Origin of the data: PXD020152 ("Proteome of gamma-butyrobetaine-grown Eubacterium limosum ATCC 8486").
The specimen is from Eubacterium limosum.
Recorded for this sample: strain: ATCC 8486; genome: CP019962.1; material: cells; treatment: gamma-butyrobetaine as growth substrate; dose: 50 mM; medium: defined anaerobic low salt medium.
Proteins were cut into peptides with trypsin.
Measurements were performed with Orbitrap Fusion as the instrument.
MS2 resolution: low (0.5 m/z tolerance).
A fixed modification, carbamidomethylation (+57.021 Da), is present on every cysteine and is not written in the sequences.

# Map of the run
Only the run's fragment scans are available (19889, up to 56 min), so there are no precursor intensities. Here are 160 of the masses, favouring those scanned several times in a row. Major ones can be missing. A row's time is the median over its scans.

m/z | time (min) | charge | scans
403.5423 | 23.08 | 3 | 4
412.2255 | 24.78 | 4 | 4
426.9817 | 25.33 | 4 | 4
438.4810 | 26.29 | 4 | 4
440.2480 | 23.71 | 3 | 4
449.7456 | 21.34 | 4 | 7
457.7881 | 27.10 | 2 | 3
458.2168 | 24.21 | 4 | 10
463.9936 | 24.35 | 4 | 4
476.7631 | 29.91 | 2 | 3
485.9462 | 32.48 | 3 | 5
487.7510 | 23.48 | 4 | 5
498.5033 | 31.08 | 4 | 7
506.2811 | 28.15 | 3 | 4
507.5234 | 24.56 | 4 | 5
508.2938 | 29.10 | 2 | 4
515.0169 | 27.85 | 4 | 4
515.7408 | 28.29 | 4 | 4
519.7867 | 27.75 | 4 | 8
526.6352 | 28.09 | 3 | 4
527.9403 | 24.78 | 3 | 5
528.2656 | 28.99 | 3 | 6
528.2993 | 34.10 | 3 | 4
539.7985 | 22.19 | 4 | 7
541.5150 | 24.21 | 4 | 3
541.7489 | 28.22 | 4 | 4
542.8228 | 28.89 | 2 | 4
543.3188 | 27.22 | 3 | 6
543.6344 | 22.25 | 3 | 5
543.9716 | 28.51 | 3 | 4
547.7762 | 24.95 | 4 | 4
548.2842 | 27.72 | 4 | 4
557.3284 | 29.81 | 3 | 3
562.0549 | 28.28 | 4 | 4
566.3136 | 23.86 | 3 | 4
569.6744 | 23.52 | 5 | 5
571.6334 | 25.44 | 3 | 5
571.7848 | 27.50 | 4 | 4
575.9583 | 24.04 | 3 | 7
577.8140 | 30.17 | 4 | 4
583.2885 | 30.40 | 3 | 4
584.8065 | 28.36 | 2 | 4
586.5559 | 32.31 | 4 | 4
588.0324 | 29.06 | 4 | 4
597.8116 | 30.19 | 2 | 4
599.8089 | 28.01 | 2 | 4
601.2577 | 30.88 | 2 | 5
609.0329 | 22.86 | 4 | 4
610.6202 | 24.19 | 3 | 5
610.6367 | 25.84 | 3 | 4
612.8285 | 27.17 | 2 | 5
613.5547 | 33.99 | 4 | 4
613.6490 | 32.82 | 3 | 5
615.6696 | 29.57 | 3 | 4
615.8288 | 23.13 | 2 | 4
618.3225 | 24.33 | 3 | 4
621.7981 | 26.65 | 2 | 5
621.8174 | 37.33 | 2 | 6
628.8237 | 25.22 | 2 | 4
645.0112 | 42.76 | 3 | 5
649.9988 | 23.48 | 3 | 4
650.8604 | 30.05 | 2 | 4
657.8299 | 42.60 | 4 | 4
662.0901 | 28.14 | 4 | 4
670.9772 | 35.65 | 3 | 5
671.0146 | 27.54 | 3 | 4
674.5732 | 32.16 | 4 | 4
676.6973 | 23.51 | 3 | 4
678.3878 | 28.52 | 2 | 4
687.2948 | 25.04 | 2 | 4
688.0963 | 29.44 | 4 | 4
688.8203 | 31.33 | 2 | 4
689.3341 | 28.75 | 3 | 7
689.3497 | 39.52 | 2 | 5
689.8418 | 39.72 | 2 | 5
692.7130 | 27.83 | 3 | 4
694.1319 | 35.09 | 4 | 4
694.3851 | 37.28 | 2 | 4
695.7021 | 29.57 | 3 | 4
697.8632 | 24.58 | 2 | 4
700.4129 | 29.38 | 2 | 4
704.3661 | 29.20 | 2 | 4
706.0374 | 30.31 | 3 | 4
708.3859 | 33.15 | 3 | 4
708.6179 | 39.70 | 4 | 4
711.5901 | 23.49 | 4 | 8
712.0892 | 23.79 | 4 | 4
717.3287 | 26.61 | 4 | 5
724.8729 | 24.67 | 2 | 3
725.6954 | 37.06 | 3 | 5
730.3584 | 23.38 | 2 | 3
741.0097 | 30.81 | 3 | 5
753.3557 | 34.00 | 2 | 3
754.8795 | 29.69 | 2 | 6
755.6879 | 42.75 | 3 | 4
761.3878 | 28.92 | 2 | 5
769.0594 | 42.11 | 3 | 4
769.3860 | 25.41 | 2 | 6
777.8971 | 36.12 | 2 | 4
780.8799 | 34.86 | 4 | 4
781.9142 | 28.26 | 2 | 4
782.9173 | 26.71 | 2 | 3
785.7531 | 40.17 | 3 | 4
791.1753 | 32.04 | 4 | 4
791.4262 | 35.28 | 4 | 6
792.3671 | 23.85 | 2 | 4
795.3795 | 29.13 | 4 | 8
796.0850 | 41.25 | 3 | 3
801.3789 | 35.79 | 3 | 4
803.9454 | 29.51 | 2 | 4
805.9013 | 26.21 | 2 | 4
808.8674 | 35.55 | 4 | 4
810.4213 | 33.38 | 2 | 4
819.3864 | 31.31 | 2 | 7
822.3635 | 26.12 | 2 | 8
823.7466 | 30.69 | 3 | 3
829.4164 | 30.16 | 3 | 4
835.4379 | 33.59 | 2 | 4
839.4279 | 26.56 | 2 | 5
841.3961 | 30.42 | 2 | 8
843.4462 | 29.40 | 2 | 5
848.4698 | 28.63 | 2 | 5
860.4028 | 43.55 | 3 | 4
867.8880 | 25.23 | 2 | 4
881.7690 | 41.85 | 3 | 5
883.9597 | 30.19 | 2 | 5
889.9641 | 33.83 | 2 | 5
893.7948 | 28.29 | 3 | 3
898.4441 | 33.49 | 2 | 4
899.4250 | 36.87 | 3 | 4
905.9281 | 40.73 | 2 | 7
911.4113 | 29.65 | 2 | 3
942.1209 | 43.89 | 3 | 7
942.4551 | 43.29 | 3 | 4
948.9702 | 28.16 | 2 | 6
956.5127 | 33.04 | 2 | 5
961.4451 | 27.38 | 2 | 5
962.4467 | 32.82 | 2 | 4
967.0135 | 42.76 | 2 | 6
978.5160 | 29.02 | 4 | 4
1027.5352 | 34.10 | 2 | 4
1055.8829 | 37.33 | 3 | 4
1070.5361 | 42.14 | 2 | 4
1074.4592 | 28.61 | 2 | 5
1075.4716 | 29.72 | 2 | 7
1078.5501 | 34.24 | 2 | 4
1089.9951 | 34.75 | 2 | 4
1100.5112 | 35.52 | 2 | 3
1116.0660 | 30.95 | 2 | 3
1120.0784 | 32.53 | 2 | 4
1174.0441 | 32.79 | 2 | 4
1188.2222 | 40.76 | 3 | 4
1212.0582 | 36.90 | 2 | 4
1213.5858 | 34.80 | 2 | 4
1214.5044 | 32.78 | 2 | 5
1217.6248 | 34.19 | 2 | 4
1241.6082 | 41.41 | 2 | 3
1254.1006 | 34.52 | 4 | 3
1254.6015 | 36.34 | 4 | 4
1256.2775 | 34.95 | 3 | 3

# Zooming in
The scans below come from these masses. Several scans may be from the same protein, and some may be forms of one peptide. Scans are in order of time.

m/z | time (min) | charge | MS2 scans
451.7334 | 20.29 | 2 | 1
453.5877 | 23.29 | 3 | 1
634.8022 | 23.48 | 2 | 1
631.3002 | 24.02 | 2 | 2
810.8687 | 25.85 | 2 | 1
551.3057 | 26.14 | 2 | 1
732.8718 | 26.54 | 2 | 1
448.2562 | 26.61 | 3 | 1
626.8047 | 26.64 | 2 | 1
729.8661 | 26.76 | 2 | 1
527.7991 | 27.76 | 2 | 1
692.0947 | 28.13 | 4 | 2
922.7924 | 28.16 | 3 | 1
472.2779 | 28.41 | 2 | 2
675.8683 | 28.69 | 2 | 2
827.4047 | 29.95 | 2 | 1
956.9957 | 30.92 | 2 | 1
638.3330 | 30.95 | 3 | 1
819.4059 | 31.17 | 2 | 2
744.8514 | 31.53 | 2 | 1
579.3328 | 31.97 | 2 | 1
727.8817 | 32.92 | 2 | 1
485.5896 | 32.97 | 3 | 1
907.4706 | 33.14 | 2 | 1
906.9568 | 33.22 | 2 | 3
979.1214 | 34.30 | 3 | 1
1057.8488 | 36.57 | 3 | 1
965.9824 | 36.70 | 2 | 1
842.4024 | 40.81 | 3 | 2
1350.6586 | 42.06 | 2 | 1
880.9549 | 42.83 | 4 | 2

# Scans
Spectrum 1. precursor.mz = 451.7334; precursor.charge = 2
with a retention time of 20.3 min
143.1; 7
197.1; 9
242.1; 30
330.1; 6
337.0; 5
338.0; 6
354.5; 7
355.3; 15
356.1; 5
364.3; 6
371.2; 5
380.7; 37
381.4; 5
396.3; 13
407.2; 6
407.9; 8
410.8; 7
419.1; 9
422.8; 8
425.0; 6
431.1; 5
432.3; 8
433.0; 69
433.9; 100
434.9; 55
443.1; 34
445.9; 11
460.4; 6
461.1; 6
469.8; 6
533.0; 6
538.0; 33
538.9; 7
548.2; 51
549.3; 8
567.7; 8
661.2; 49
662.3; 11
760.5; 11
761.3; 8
Peptide call: AAVIEEDR [almost certain, 99%]
From: Dihydrolipoyl dehydrogenase (B2M23_13215, A0AAC9QVJ8)
Marked peaks: y3 419.1 | y4 548.2 | y5 661.2 | y6 760.5 | y6(2+) 380.7 | b2 143.1 | b3 242.1 | b4 355.3 | parent-H2O(2+) 443.1 | y4 M+1 549.3 | y5 M+1 662.3

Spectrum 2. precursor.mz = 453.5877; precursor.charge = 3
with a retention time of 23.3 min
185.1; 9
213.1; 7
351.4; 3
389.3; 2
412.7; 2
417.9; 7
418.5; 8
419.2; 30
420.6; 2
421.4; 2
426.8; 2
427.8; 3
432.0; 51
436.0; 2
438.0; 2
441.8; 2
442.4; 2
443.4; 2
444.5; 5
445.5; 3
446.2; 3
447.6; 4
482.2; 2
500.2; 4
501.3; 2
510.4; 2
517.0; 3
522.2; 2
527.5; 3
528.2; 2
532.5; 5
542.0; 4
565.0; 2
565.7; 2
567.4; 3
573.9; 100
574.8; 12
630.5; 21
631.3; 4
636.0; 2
Peptide call: VLNM(ox)GSIKPIDR [highly likely, 90%]
From: Transketolase (B2M23_06035, A0AAC9W2G8)
Marked peaks: y4 500.2 | y9(2+) 517.0 | y10(2+) 573.9 | y11(2+) 630.5 | b2 213.1 | a2 185.1

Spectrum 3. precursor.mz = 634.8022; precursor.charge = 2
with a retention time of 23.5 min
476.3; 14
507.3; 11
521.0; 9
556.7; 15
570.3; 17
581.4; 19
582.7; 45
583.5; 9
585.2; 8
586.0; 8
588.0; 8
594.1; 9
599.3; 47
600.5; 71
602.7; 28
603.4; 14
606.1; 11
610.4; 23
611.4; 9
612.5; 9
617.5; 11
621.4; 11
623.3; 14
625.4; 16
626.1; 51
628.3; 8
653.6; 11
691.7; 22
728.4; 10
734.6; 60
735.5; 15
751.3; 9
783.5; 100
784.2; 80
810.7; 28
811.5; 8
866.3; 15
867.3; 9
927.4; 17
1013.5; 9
Peptide call: VGVM(ox)DQFGQSGK [almost certain, 99%]
From: Transketolase (B2M23_06035, A0AAC9W2G8)
Marked peaks: y5 476.3 | y6 623.3 | y7 751.3 | y8 866.3 | y9 1013.5 | y9(2+) 507.3 | y10(2+) 556.7 | y11(2+) 585.2 | b6-H2O 628.3 | parent-H2O(2+) 626.1 | y8 M+1 867.3

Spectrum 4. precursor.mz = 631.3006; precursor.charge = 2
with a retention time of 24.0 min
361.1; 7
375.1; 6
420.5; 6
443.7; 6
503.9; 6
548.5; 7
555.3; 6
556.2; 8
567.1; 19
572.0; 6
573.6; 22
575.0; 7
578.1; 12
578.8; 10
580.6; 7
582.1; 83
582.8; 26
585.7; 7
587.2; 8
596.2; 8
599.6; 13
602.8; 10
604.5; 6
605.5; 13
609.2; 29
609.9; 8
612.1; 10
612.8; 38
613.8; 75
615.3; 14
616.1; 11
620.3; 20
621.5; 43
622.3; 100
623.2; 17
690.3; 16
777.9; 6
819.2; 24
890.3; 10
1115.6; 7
Peptide call: GEANAESDIDIK [almost certain, 99%]
From: Nucleotidyltransferase (B2M23_16495, A0AAC9W4K9)
Marked peaks: y3 375.1 | y6 690.3 | y7 819.2 | y8 890.3 | y11(2+) 602.8 | b6 572.0 | b11 1115.6 | parent-H2O(2+) 622.3

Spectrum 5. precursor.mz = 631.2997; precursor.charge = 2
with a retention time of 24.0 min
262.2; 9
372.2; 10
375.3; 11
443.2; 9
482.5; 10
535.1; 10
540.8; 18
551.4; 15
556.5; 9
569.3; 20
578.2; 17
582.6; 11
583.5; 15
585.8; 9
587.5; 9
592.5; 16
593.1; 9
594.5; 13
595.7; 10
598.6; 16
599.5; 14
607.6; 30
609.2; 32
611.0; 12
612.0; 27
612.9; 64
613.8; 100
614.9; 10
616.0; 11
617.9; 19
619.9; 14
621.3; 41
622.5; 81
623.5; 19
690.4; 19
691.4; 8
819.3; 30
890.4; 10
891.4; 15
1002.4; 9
Same precursor as scan 4 and at about the same time. The peaks in common include scan 4's y3, y6, y7 and y8.
Peptide call: GEANAESDIDIK [highly likely, 90%]
From: Nucleotidyltransferase (B2M23_16495, A0AAC9W4K9)
Marked peaks: y3 375.3 | y6 690.4 | y7 819.3 | y8 890.4 | b4 372.2 | b5 443.2 | b10 1002.4 | parent-H2O(2+) 622.5 | y6 M+1 691.4

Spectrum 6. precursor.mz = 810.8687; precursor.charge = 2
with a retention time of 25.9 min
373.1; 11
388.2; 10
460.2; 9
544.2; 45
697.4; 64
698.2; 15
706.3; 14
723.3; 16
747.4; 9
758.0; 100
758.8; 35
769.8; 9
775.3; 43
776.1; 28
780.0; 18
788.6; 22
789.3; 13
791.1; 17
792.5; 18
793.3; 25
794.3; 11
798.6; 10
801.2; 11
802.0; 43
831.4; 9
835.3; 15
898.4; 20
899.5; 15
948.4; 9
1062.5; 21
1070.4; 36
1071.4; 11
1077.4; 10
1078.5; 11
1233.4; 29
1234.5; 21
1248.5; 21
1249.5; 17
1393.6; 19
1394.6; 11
Peptide call: NLCYGDSPGIGNPEK [highly likely, 90%]
From: Ferredoxin (PTZ04_05890, A0ABT5ULI7)
Marked peaks: y3 373.1 | y5 544.2 | y9 898.4 | y11 1070.4 | y12 1233.4 | y13 1393.6 | y13(2+) 697.4 | b3 388.2 | b6 723.3 | b10 1077.4 | b12 1248.5 | b6-NH3 706.3 | b7-NH3 or y8-H2O 793.3 | parent-H2O(2+) 802.0 | y11 M+1 1071.4 | y12 M+1 1234.5 | b12 M+1 1249.5 | y13 M+1 1394.6

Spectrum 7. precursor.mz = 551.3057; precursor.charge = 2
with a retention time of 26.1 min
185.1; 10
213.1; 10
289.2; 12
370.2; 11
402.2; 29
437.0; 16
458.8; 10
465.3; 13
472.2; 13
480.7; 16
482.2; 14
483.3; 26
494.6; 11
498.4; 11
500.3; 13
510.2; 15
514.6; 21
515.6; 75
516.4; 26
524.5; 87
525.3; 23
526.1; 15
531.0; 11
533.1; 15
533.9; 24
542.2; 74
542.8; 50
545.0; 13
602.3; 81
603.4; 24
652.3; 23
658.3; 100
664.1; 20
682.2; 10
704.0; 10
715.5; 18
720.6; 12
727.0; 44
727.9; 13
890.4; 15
Peptide call: GTGGNISILNR [almost certain, 99%]
From: Fuculose phosphate aldolase (B2M23_01225, A0AAC9QRC3)
Marked peaks: y2 289.2 | y3 402.2 | y4 515.6 | y5 602.3 | y6 715.5 | b6 500.3 | y4-NH3 498.4 | b5-NH3 370.2 | b6-H2O 482.2 | b6-NH3 483.3 | b8-H2O 682.2 | y9(2+) or a6 472.2 | parent-H2O(2+) 542.2 | y4 M+1 516.4 | y5 M+1 603.4

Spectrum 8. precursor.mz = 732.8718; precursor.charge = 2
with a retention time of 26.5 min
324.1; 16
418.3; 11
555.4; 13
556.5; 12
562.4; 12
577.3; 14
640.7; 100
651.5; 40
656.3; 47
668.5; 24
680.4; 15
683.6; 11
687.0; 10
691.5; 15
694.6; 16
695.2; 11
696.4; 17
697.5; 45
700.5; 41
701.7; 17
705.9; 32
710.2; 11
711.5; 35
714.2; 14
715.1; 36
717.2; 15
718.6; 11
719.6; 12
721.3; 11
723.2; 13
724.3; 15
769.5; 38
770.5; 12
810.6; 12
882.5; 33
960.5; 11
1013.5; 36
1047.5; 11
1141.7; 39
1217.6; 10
Peptide call: YCQMLITHGLTK [almost certain, 99%]
From: Fuculose phosphate aldolase (B2M23_01225, A0AAC9QRC3)
Marked peaks: y4 418.3 | y5 555.4 | y6 656.3 | y7 769.5 | y8 882.5 | y9 1013.5 | y10 1141.7 | y11(2+) 651.5 | b2 324.1 | b5 696.4 | b8 1047.5 | b10 1217.6 | y10-H2O(2+) 562.4 | y7 M+1 770.5

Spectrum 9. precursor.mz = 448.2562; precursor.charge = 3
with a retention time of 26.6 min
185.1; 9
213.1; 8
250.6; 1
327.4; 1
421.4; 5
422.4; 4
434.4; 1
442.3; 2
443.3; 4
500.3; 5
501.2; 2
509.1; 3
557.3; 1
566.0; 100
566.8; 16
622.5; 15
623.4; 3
Relative to scan 2, this peptide measures about 15.99 Da lighter. Shared peaks include that scan's b2 and y4. Shifted by that mass, divided by the ion's charge: scan 2's y9(2+) to 509.1, y10(2+) to 566.0, y11(2+) to 622.5.
Peptide call: VLNMGSIKPIDR [highly likely, 90%]
From: Transketolase (B2M23_06035, A0AAC9W2G8)
Marked peaks: y4 500.3 | y8(2+) 443.3 | y9(2+) 509.1 | y10(2+) 566.0 | y11(2+) 622.5 | b2 213.1 | a2 185.1 | y4 M+1 501.2

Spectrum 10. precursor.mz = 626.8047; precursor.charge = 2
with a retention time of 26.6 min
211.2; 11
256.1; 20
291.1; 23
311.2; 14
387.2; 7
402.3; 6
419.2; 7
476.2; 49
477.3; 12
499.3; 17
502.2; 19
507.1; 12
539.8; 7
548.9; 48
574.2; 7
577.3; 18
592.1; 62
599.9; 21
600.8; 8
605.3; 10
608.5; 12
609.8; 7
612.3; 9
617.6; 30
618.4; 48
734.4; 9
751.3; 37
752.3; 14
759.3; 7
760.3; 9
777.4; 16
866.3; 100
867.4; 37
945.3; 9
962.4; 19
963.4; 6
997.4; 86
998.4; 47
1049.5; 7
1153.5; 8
Relative to scan 3, the neutral mass is about 15.99 Da lighter. Recurring here: scan 3's y5, y7 and y8. Shifted by that mass, divided by the ion's charge: scan 3's y9 to 997.4, y9(2+) to 499.3, y10(2+) to 548.9, y11(2+) to 577.3.
Peptide call: VGVMDQFGQSGK [almost certain, 99%]
From: Transketolase (B2M23_06035, A0AAC9W2G8)
Marked peaks: y3 291.1 | y4 419.2 | y5 476.2 | y7 751.3 | y8 866.3 | y9 997.4 | y9(2+) 499.3 | y10(2+) 548.9 | y11 1153.5 | y11(2+) 577.3 | b3 256.1 | b4 387.2 | b5 502.2 | b7 777.4 | b9 962.4 | b10 1049.5 | y4-NH3 402.3 | y6-H2O 605.3 | y10-H2O(2+) 539.8 | b6-H2O 612.3 | b7-H2O 759.3 | b7-NH3 760.3 | b9-NH3 945.3 | parent-H2O(2+) 617.6 | y5 M+1 477.3 | y7 M+1 752.3 | y8 M+1 867.4 | b9 M+1 963.4 | y9 M+1 998.4

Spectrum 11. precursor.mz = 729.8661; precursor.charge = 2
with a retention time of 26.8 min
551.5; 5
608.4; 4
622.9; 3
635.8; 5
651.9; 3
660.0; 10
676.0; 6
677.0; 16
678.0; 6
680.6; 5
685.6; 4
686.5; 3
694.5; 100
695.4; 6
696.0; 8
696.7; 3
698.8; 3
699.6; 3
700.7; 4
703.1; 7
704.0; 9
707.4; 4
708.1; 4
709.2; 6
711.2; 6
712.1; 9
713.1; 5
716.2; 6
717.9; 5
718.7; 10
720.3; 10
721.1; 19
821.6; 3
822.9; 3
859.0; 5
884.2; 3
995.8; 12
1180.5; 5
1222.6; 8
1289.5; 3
Peptide call: HVENSAAIIDFDK [highly likely, 90%]
From: Alanine racemase (B2M23_06020, A0AAC9QT11)
Marked peaks: y11 1222.6 | b7 709.2 | b11-NH3 1180.5 | parent-H2O(2+) 721.1

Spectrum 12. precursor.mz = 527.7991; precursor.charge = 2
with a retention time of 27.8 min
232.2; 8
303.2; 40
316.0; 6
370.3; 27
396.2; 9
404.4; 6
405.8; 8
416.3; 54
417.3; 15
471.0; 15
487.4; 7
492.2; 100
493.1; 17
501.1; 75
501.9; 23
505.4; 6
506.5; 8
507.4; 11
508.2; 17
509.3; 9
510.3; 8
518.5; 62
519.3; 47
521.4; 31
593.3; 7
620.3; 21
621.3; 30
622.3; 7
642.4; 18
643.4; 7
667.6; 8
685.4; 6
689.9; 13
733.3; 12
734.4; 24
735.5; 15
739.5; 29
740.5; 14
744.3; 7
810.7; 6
Peptide call: no reliable match

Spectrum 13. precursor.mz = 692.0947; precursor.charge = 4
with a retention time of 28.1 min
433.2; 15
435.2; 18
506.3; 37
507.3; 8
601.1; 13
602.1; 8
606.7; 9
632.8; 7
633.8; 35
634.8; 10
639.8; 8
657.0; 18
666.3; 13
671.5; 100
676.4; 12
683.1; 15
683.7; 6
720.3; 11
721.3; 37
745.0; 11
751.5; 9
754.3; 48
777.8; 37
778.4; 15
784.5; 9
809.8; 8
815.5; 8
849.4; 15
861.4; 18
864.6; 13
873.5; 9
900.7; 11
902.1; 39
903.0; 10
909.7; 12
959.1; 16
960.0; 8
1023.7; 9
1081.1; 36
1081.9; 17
Peptide call: IALTHAGISVGEDGGSHQSVEDVALM(ox)R [almost certain, 99%]
From: Transketolase (B2M23_06035, A0AAC9W2G8)
Marked peaks: y3 435.2 | y4 506.3 | y6 720.3 | y7 849.4 | y14(2+) 751.5 | y16(2+) 873.5 | y17(2+) 902.1 | y25(3+) 861.4 | b13(2+) 632.8 | b19(2+) 909.7 | b19(3+) 606.7 | b20(2+) 959.1 | b20(3+) 639.8 | b21(2+) 1023.7 | b22(2+) 1081.1 | b22(3+) 721.3 | b23(3+) 754.3 | b24(3+) 777.8 | b25(3+) 815.5 | b19-H2O(2+) 900.7 | y4 M+1 507.3

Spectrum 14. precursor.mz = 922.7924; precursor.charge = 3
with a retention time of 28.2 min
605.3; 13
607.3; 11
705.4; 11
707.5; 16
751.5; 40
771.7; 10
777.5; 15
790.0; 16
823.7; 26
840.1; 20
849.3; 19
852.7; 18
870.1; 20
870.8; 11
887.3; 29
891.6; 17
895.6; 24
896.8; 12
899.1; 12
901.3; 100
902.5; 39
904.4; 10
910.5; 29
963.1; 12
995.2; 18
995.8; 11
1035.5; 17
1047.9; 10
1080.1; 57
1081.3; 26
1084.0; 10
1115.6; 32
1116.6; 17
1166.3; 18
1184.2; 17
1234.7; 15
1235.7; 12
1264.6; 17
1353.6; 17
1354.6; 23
Peptide call: IALTHAGISVGEDGGSHQSVEDVALM(ox)R at M+1 [highly likely, 90%]
From: Transketolase (B2M23_06035, A0AAC9W2G8)
Marked peaks: y5 605.3 | y7 849.3 | y9 1035.5 | y14(2+) 751.5 | y19(2+) 995.2 | y21(2+) 1080.1 | y22(2+) 1115.6 | y23(2+) 1184.2 | y23(3+) 790.0 | y24(2+) 1234.7 | b6 607.3 | b8 777.5 | b13 1264.6 | b24(2+) 1166.3

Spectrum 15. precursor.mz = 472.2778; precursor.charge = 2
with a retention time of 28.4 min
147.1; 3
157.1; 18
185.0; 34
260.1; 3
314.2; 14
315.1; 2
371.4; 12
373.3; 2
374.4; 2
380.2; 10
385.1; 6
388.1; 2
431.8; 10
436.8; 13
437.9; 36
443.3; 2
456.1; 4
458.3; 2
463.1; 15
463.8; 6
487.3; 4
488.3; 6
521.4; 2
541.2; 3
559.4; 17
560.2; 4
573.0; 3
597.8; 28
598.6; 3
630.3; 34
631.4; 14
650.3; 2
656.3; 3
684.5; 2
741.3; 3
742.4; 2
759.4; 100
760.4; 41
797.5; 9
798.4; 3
Peptide call: ALEAADILK [almost certain, 99%]
From: Transketolase (B2M23_06035, A0AAC9W2G8)
Marked peaks: y1 147.1 | y2 260.1 | y3 373.3 | y4 488.3 | y5 559.4 | y6 630.3 | y7 759.4 | y7(2+) 380.2 | y8(2+) 436.8 | b2 185.0 | b3 314.2 | b4 385.1 | b5 456.1 | b8 797.5 | y5-H2O 541.2 | y7-H2O 741.3 | y7-H2O(2+) 371.4 | a2 157.1 | a7 656.3 | parent-H2O(2+) 463.1 | y5 M+1 560.2 | y6 M+1 631.4 | y7 M+1 760.4 | b8 M+1 798.4

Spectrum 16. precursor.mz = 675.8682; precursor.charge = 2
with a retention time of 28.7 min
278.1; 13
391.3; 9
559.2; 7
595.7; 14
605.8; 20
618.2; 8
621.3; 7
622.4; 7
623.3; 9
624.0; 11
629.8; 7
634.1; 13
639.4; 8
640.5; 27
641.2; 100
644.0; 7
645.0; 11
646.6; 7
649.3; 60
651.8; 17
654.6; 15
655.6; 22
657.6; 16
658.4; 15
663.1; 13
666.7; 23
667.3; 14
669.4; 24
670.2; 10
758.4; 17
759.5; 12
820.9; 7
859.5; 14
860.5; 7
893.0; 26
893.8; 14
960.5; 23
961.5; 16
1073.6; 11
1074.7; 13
Peptide call: YNLTTGAIVEAAK [highly likely, 90%]
From: Transketolase (B2M23_06035, A0AAC9W2G8)
Marked peaks: y8 758.4 | y9 859.5 | y10 960.5 | y11 1073.6 | b2 278.1 | b3 391.3 | parent-H2O(2+) 666.7 | y9 M+1 860.5 | y10 M+1 961.5

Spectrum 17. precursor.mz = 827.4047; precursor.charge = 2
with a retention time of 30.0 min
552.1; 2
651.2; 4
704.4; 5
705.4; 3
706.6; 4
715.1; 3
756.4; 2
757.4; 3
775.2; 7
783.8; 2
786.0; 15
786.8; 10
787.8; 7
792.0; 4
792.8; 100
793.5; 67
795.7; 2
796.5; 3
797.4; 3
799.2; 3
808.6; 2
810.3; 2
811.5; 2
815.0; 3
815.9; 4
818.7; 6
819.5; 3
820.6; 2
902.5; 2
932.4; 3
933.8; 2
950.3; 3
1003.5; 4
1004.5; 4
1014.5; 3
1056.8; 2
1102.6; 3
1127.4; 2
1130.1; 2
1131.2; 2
Peptide call: M(ox)M(ox)DAAVAIDGPVYIR [highly likely, 90%]
From: Transketolase (B2M23_06035, A0AAC9W2G8)
Marked peaks: y6 704.4 | y9 1003.5 | y10 1102.6 | b5 552.1 | b6 651.2 | b9 950.3

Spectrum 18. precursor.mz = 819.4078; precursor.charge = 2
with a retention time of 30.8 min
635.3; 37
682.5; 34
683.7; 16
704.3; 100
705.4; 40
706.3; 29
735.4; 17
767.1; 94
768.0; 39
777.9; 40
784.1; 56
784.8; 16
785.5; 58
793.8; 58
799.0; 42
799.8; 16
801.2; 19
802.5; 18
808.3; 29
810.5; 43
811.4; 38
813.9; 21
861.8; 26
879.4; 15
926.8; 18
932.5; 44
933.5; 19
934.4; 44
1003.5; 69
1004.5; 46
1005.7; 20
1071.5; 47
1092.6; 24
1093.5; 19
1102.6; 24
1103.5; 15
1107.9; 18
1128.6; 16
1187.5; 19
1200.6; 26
Against scan 17, this peptide measures about 15.99 Da lighter. The peaks in common include that scan's y6, y9 and y10. Shifted by that mass: that scan's b6 to 635.3, b9 to 934.4.
Peptide call: M(ox)MDAAVAIDGPVYIR [about even, 55%]; or MM(ox)DAAVAIDGPVYIR [less likely, 35%]
These differ only in where the modification sits.
From: Transketolase (B2M23_06035, A0AAC9W2G8)
Marked peaks under the best match: y6 704.3 | y8 932.5 | y9 1003.5 | y10 1102.6 | b6 635.3 | b9 934.4 | b12 1187.5 | b8-H2O 801.2 | parent-H2O(2+) 810.5 | y6 M+1 705.4 | y8 M+1 933.5 | y9 M+1 1004.5 | y10 M+1 1103.5

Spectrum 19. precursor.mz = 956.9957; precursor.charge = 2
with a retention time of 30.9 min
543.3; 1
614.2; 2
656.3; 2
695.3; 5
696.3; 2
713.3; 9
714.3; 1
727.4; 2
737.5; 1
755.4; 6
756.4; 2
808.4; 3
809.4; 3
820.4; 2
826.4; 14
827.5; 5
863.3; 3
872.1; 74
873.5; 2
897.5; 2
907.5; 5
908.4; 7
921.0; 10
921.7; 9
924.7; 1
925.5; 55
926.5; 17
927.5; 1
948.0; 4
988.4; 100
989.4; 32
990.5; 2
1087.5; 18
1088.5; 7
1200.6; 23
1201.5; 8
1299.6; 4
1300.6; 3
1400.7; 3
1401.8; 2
Peptide call: AVPNMTVLVPADATETQR [highly likely, 90%]
From: Transketolase (B2M23_06035, A0AAC9W2G8)
Marked peaks: y7 820.4 | y9 988.4 | y10 1087.5 | y11 1200.6 | y12 1299.6 | y13 1400.7 | y16(2+) 872.1 | b7 713.3 | b8 826.4 | b9 925.5 | b7-H2O 695.3 | b8-H2O 808.4 | b9-H2O 907.5 | b9-NH3 908.4 | a9 897.5 | parent-H2O(2+) 948.0 | b7 M+1 714.3 | b8 M+1 827.5 | b9 M+1 926.5 | y9 M+1 989.4 | y10 M+1 1088.5 | y11 M+1 1201.5 | y12 M+1 1300.6 | y13 M+1 1401.8

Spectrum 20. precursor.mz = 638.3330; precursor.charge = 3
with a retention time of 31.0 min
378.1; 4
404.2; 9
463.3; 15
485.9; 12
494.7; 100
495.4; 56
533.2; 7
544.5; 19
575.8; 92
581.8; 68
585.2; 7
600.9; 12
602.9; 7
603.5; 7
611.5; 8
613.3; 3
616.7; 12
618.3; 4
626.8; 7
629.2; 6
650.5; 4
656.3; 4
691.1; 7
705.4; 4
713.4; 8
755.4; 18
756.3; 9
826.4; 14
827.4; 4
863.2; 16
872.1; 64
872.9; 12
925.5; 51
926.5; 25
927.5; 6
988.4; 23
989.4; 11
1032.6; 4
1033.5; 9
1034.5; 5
Same neutral mass as scan 19, in a different charge state and at about the same time. Shared peaks include that scan's b7, b8, b9, y9 and y16(2+).
Peptide call: AVPNMTVLVPADATETQR [highly likely, 90%]
From: Transketolase (B2M23_06035, A0AAC9W2G8)
Marked peaks: y3 404.2 | y4 533.2 | y6 705.4 | y9 988.4 | y9(2+) 494.7 | y10(2+) 544.5 | y11(2+) 600.9 | y12(2+) 650.5 | y16(2+) 872.1 | b7 713.4 | b8 826.4 | b9 925.5 | b9(2+) 463.3 | b14(2+) 691.1 | b15(2+) 755.4 | y9-H2O(2+) 485.9 | b8 M+1 827.4 | b9 M+1 926.5 | y9 M+1 989.4

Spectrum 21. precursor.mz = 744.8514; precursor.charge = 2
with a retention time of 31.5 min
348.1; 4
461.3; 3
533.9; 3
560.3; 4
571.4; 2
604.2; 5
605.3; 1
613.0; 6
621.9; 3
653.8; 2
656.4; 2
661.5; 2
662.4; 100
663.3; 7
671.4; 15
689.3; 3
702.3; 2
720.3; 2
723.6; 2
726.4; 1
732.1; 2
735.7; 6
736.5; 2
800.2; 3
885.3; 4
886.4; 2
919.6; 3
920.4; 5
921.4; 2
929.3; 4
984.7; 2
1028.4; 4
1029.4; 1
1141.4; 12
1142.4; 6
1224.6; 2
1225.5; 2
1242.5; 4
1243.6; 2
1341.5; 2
Peptide call: EAADGCPVEVITVE [almost certain, 99%]
From: Ferredoxin (B2M23_10730, A0AAC9W2S4)
Marked peaks: y3 348.1 | y4 461.3 | y5 560.3 | y6 689.3 | y8 885.3 | b6 604.2 | b8 800.2 | b9 929.3 | b10 1028.4 | b11 1141.4 | b12 1242.5 | y6-H2O 671.4 | parent-H2O(2+) 735.7 | b6 M+1 605.3 | y8 M+1 886.4 | b10 M+1 1029.4 | b11 M+1 1142.4 | b12 M+1 1243.6

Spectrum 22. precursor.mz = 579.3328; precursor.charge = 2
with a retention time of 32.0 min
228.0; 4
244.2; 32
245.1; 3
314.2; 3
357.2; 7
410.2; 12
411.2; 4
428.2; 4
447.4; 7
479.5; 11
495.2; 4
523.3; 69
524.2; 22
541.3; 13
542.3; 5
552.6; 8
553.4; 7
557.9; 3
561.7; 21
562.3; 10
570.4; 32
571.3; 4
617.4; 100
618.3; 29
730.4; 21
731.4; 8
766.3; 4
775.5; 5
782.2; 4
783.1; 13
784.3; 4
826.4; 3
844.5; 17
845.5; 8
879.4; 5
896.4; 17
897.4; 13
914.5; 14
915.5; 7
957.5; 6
Peptide call: EALNLPYLPK [almost certain, 99%]
From: Dihydrolipoyl dehydrogenase (B2M23_13215, A0AAC9QVJ8)
Marked peaks: y2 244.2 | y3 357.2 | y5 617.4 | y6 730.4 | y7 844.5 | y8 957.5 | y8(2+) 479.5 | b3 314.2 | b4 428.2 | b5 541.3 | b8 914.5 | b4-H2O 410.2 | b5-H2O 523.3 | b8-H2O 896.4 | parent-H2O(2+) 570.4 | b5 M+1 542.3 | y5 M+1 618.3 | y6 M+1 731.4 | y7 M+1 845.5 | b8 M+1 915.5

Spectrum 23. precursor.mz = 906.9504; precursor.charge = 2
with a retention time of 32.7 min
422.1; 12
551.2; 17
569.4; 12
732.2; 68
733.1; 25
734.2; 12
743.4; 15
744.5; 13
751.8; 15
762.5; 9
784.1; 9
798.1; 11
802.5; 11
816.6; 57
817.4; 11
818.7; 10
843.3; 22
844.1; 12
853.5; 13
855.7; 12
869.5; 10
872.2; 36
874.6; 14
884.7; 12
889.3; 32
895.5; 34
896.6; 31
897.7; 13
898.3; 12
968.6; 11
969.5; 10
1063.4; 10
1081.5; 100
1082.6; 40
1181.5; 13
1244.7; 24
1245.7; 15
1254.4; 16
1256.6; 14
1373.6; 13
Peptide call: NIIKEEQLIYEEEY [almost certain, 99%]
From: Nucleotidyltransferase (B2M23_16495, A0AAC9W4K9)
Marked peaks: y4 569.4 | y5 732.2 | b8 968.6 | b9 1081.5 | b10 1244.7 | b11 1373.6 | b12(2+) 751.8 | b13(2+) 816.6 | y3-H2O 422.1 | y4-H2O 551.2 | y5 M+1 733.1 | b9 M+1 1082.6 | b10 M+1 1245.7

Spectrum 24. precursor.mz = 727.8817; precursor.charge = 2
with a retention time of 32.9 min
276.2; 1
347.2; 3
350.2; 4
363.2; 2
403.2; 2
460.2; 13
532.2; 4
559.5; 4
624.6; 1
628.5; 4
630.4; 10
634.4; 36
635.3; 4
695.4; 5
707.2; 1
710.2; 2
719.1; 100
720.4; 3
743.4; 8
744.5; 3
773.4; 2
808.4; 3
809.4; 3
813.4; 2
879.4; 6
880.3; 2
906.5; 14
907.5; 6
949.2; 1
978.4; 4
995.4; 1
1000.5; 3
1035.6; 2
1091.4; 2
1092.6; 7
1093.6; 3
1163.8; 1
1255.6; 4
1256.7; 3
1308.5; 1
Peptide call: QAYGEYLAVLAEK [almost certain, 99%]
From: Transketolase (B2M23_06035, A0AAC9W2G8)
Marked peaks: y3 347.2 | y4 460.2 | y5 559.5 | y6 630.4 | y7 743.4 | y8 906.5 | y9 1035.6 | y10 1092.6 | y11 1255.6 | y11(2+) 628.5 | b3 363.2 | b9 995.4 | b4-NH3 403.2 | b5-NH3 532.2 | b6-NH3 695.4 | b7-NH3 808.4 | b8-NH3 879.4 | b9-NH3 978.4 | parent-H2O(2+) 719.1 | y7 M+1 744.5 | b8-NH3 M+1 880.3 | y8 M+1 907.5 | y10 M+1 1093.6 | y11 M+1 1256.7

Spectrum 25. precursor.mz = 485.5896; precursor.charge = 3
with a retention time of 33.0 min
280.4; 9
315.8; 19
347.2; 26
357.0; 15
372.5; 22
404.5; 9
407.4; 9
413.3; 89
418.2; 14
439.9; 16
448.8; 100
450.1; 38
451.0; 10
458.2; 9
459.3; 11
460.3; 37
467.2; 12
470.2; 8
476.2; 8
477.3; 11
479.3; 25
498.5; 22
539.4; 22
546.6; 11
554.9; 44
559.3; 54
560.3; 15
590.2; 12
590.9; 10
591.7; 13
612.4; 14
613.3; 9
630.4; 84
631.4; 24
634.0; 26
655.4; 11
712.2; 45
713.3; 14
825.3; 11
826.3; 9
Same neutral mass as scan 24, in a different charge state and at about the same time. The peaks in common include scan 24's y3, y4, y5 and y6.
Peptide call: QAYGEYLAVLAEK [almost certain, 99%]
From: Transketolase (B2M23_06035, A0AAC9W2G8)
Marked peaks: y3 347.2 | y4 460.3 | y5 559.3 | y5(2+) 280.4 | y6 630.4 | y6(2+) 315.8 | y7(2+) 372.5 | b6 712.2 | b7 825.3 | b7(2+) 413.3 | b8(2+) 448.8 | b9(2+) 498.5 | b10(2+) 554.9 | y5 M+1 560.3 | y6 M+1 631.4 | b6 M+1 713.3

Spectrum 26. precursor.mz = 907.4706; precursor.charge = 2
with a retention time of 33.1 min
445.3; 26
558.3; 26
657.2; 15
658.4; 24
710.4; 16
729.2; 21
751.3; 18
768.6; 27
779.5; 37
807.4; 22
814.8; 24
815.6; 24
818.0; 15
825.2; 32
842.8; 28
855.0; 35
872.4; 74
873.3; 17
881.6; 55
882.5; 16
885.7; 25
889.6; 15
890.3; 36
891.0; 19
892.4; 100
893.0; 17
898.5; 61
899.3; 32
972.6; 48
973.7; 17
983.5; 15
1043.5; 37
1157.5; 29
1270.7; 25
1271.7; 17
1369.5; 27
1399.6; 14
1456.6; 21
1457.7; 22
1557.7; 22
Peptide call: NAATGELNAGDEIIANLK [almost certain, 99%]
From: YhgE/Pip domain-containing protein (B2M23_17245, A0AAC9QWN9)
Marked peaks: y4 445.3 | y5 558.3 | y9 972.6 | y10 1043.5 | y11 1157.5 | y12 1270.7 | y13 1399.6 | y14 1456.6 | y14(2+) 729.2 | y15 1557.7 | y15(2+) 779.5 | y16(2+) 814.8 | b7 657.2 | b14 1369.5 | parent-H2O(2+) 898.5 | y9 M+1 973.7 | y12 M+1 1271.7 | y14 M+1 1457.7

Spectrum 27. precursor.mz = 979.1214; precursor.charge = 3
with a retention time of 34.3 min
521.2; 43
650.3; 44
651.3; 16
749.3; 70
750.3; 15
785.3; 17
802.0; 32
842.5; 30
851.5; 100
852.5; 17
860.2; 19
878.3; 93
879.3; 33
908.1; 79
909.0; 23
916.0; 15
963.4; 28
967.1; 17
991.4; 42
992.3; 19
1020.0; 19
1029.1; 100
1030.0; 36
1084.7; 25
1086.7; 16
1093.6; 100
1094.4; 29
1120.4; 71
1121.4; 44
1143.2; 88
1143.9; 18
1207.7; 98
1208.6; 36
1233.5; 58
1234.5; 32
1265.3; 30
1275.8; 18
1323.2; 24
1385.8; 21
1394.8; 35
Peptide call: none found

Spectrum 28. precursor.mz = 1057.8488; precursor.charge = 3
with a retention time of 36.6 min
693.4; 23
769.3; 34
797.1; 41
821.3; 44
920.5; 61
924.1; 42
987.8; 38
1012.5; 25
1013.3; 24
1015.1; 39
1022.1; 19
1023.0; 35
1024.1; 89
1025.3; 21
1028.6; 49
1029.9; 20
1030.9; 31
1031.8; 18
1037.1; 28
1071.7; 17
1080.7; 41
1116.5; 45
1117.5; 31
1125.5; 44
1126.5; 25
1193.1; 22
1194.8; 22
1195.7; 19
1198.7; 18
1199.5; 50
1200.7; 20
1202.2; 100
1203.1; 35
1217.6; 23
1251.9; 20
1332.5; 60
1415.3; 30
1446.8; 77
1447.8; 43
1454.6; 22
Peptide call: EVNPETVGWLSIEGTNIDTPVVQTTDNDK [highly likely, 90%]
From: Class B sortase (B2M23_15865, A0AAC9W440)
Marked peaks: y6 693.4 | y7 821.3 | y10 1116.5 | y11 1217.6 | y12 1332.5 | y17(2+) 924.1 | y19(2+) 1024.1 | y20(2+) 1080.7 | y22(2+) 1202.2 | y23(2+) 1251.9 | y26(2+) 1415.3 | b7 769.3 | b9 1012.5 | b10 1125.5 | b13 1454.6 | b19(2+) 1028.6 | y20-H2O(2+) 1071.7 | y22-H2O(2+) 1193.1 | b27-H2O(2+) 1446.8 | y8 or b17(2+) 920.5 | y10 M+1 1117.5 | b10 M+1 1126.5

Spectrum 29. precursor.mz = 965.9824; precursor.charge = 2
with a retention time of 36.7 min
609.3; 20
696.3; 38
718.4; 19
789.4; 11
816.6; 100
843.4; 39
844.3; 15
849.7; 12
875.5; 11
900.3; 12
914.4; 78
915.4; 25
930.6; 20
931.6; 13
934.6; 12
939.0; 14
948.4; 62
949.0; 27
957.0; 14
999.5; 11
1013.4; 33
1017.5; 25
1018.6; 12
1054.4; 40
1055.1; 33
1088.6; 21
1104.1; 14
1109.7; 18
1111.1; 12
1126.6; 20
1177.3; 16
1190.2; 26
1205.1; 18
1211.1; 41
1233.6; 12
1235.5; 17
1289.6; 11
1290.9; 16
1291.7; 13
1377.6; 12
Peptide call: EGLPASSYLVAFSGYDVR [highly likely, 90%]
From: Fuculose phosphate aldolase (B2M23_01225, A0AAC9QRC3)
Marked peaks: y5 609.3 | y6 696.3 | y7 843.4 | y8 914.4 | y9 1013.4 | y10 1126.6 | y11 1289.6 | y15(2+) 816.6 | b10 1017.5 | b11 1088.6 | b12 1235.5 | b10-H2O 999.5 | parent-H2O(2+) 957.0 | y7 M+1 844.3 | y8 M+1 915.4 | b10 M+1 1018.6

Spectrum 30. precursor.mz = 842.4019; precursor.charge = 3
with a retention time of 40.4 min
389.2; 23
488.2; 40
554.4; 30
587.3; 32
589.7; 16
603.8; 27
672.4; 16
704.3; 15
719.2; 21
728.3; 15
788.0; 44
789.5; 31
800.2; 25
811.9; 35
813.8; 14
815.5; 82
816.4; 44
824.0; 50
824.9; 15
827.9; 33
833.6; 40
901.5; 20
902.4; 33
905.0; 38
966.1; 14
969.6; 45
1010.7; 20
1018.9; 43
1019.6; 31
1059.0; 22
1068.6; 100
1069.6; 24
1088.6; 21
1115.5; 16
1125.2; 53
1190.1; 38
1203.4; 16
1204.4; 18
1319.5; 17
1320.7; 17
Peptide call: unknown

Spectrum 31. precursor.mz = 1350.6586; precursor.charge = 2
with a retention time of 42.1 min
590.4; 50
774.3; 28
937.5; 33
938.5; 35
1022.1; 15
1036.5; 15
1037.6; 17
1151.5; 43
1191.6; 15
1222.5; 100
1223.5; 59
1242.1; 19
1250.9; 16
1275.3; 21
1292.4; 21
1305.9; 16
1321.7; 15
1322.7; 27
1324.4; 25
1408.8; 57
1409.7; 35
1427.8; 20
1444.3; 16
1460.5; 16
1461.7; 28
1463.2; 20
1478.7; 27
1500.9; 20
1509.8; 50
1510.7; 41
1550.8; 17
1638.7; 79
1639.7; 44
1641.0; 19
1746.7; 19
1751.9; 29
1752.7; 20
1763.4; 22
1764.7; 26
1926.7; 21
Peptide call: GWVDVNDYLETSVADVYAIGDVTAK [highly likely, 90%]
From: Dihydrolipoyl dehydrogenase (B2M23_13215, A0AAC9QVJ8)
Marked peaks: y6 590.4 | y8 774.3 | y9 937.5 | y10 1036.5 | y11 1151.5 | y12 1222.5 | y13 1321.7 | y14 1408.8 | y15 1509.8 | y16 1638.7 | y17 1751.9 | b10 1191.6 | b11 1292.4 | b13 1478.7 | b17 1926.7 | b13-H2O 1460.5 | b13-NH3 1461.7 | b16-NH3 1746.7 | y12 M+1 1223.5 | y14 M+1 1409.7 | y15 M+1 1510.7 | y16 M+1 1639.7 | y17 M+1 1752.7

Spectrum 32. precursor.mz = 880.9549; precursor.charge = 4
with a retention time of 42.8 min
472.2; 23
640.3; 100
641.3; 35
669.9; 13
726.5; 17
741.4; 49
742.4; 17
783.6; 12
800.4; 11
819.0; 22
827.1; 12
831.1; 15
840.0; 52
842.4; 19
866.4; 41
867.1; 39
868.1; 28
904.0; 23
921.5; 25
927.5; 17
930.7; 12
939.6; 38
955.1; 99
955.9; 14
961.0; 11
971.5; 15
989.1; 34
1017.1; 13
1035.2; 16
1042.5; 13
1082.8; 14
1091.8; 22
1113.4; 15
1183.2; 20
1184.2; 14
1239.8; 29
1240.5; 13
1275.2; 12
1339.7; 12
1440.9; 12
Peptide call: ETGAIVTAEEHSIIGGLAGAVCEVLAETTPAPVEK at M+1 [highly likely, 90%]
From: Transketolase (B2M23_06035, A0AAC9W2G8)
Marked peaks: y6 640.3 | y7 741.4 | y8 842.4 | y9 971.5 | y10 1042.5 | y18(2+) 921.5 | y21(2+) 1035.2 | y22(2+) 1091.8 | y30(3+) 1017.1 | b13(2+) 669.9 | b14(2+) 726.5 | b16(2+) 783.6 | b17(2+) 840.0 | b19(2+) 904.0 | b20(2+) 939.6 | b21(2+) 989.1 | b24(2+) 1183.2 | b25(2+) 1239.8 | b26(2+) 1275.2 | b27(2+) 1339.7 | b29(2+) 1440.9 | b17-H2O(2+) 831.1 | b18-H2O(2+) 866.4 | b20-H2O(2+) 930.7 | y4 or b5 472.2 | y6 M+1 641.3 | y7 M+1 742.4

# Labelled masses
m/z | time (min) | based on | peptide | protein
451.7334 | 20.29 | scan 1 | AAVIEEDR | Dihydrolipoyl dehydrogenase (A0AAC9QVJ8)
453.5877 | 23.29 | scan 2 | VLNM(ox)GSIKPIDR | Transketolase (A0AAC9W2G8)
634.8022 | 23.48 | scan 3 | VGVM(ox)DQFGQSGK | Transketolase (A0AAC9W2G8)
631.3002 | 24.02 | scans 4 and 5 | GEANAESDIDIK | Nucleotidyltransferase (A0AAC9W4K9)
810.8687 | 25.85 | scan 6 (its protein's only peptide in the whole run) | NLCYGDSPGIGNPEK | Ferredoxin (A0ABT5ULI7) (rests on one peptide)
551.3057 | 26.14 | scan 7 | GTGGNISILNR | Fuculose phosphate aldolase (A0AAC9QRC3)
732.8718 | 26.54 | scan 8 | YCQMLITHGLTK | Fuculose phosphate aldolase (A0AAC9QRC3)
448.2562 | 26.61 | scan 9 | VLNMGSIKPIDR | Transketolase (A0AAC9W2G8)
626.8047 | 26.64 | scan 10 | VGVMDQFGQSGK | Transketolase (A0AAC9W2G8)
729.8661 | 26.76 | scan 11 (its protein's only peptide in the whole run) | HVENSAAIIDFDK | Alanine racemase (A0AAC9QT11) (rests on one peptide)
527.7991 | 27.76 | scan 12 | unassigned | -
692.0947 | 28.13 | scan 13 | IALTHAGISVGEDGGSHQSVEDVALM(ox)R | Transketolase (A0AAC9W2G8)
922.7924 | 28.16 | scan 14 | IALTHAGISVGEDGGSHQSVEDVALM(ox)R at M+1 | Transketolase (A0AAC9W2G8)
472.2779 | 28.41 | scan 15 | ALEAADILK | Transketolase (A0AAC9W2G8)
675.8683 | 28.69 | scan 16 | YNLTTGAIVEAAK | Transketolase (A0AAC9W2G8)
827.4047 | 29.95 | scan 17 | M(ox)M(ox)DAAVAIDGPVYIR | Transketolase (A0AAC9W2G8)
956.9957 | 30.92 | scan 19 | AVPNMTVLVPADATETQR | Transketolase (A0AAC9W2G8)
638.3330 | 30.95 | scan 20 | AVPNMTVLVPADATETQR | Transketolase (A0AAC9W2G8)
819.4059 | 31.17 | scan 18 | M(ox)MDAAVAIDGPVYIR (site uncertain) | Transketolase (A0AAC9W2G8)
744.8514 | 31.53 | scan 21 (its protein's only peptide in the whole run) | EAADGCPVEVITVE | Ferredoxin (A0AAC9W2S4) (rests on one peptide)
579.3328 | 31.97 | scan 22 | EALNLPYLPK | Dihydrolipoyl dehydrogenase (A0AAC9QVJ8)
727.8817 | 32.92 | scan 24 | QAYGEYLAVLAEK | Transketolase (A0AAC9W2G8)
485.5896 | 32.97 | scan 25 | QAYGEYLAVLAEK | Transketolase (A0AAC9W2G8)
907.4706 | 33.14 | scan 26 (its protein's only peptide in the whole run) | NAATGELNAGDEIIANLK | YhgE/Pip domain-containing protein (A0AAC9QWN9) (rests on one peptide)
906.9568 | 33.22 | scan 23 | NIIKEEQLIYEEEY | Nucleotidyltransferase (A0AAC9W4K9)
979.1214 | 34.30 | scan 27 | unassigned | -
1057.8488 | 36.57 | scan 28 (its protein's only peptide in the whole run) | EVNPETVGWLSIEGTNIDTPVVQTTDNDK | Class B sortase (A0AAC9W440) (rests on one peptide)
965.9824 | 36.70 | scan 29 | EGLPASSYLVAFSGYDVR | Fuculose phosphate aldolase (A0AAC9QRC3)
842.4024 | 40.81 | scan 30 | unassigned | -
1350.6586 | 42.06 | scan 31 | GWVDVNDYLETSVADVYAIGDVTAK | Dihydrolipoyl dehydrogenase (A0AAC9QVJ8)
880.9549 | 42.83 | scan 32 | ETGAIVTAEEHSIIGGLAGAVCEVLAETTPAPVEK at M+1 | Transketolase (A0AAC9W2G8)

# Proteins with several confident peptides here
- Scans 1, 22 and 31: 3 peptides of Dihydrolipoyl dehydrogenase (B2M23_13215, A0AAC9QVJ8). These scans cover residues 35-42, 169-178 and 295-319 of its 474 residues.
- Scans 2, 3, 9, 10, 13, 14, 15, 16, 17, 18, 19, 20, 24, 25 and 32: 9 peptides of Transketolase (B2M23_06035, A0AAC9W2G8). These scans cover residues 8-20, 102-161, 203-211, 219-230, 239-285 and 293-305 of its 313 residues.
- Scans 4, 5 and 23: 2 peptides of Nucleotidyltransferase (B2M23_16495, A0AAC9W4K9). These scans cover residues 36-47 and 97-110 of its 110 residues.
- Scans 7, 8 and 29: 3 peptides of Fuculose phosphate aldolase (B2M23_01225, A0AAC9QRC3). These scans cover residues 13-35 and 109-126 of its 220 residues.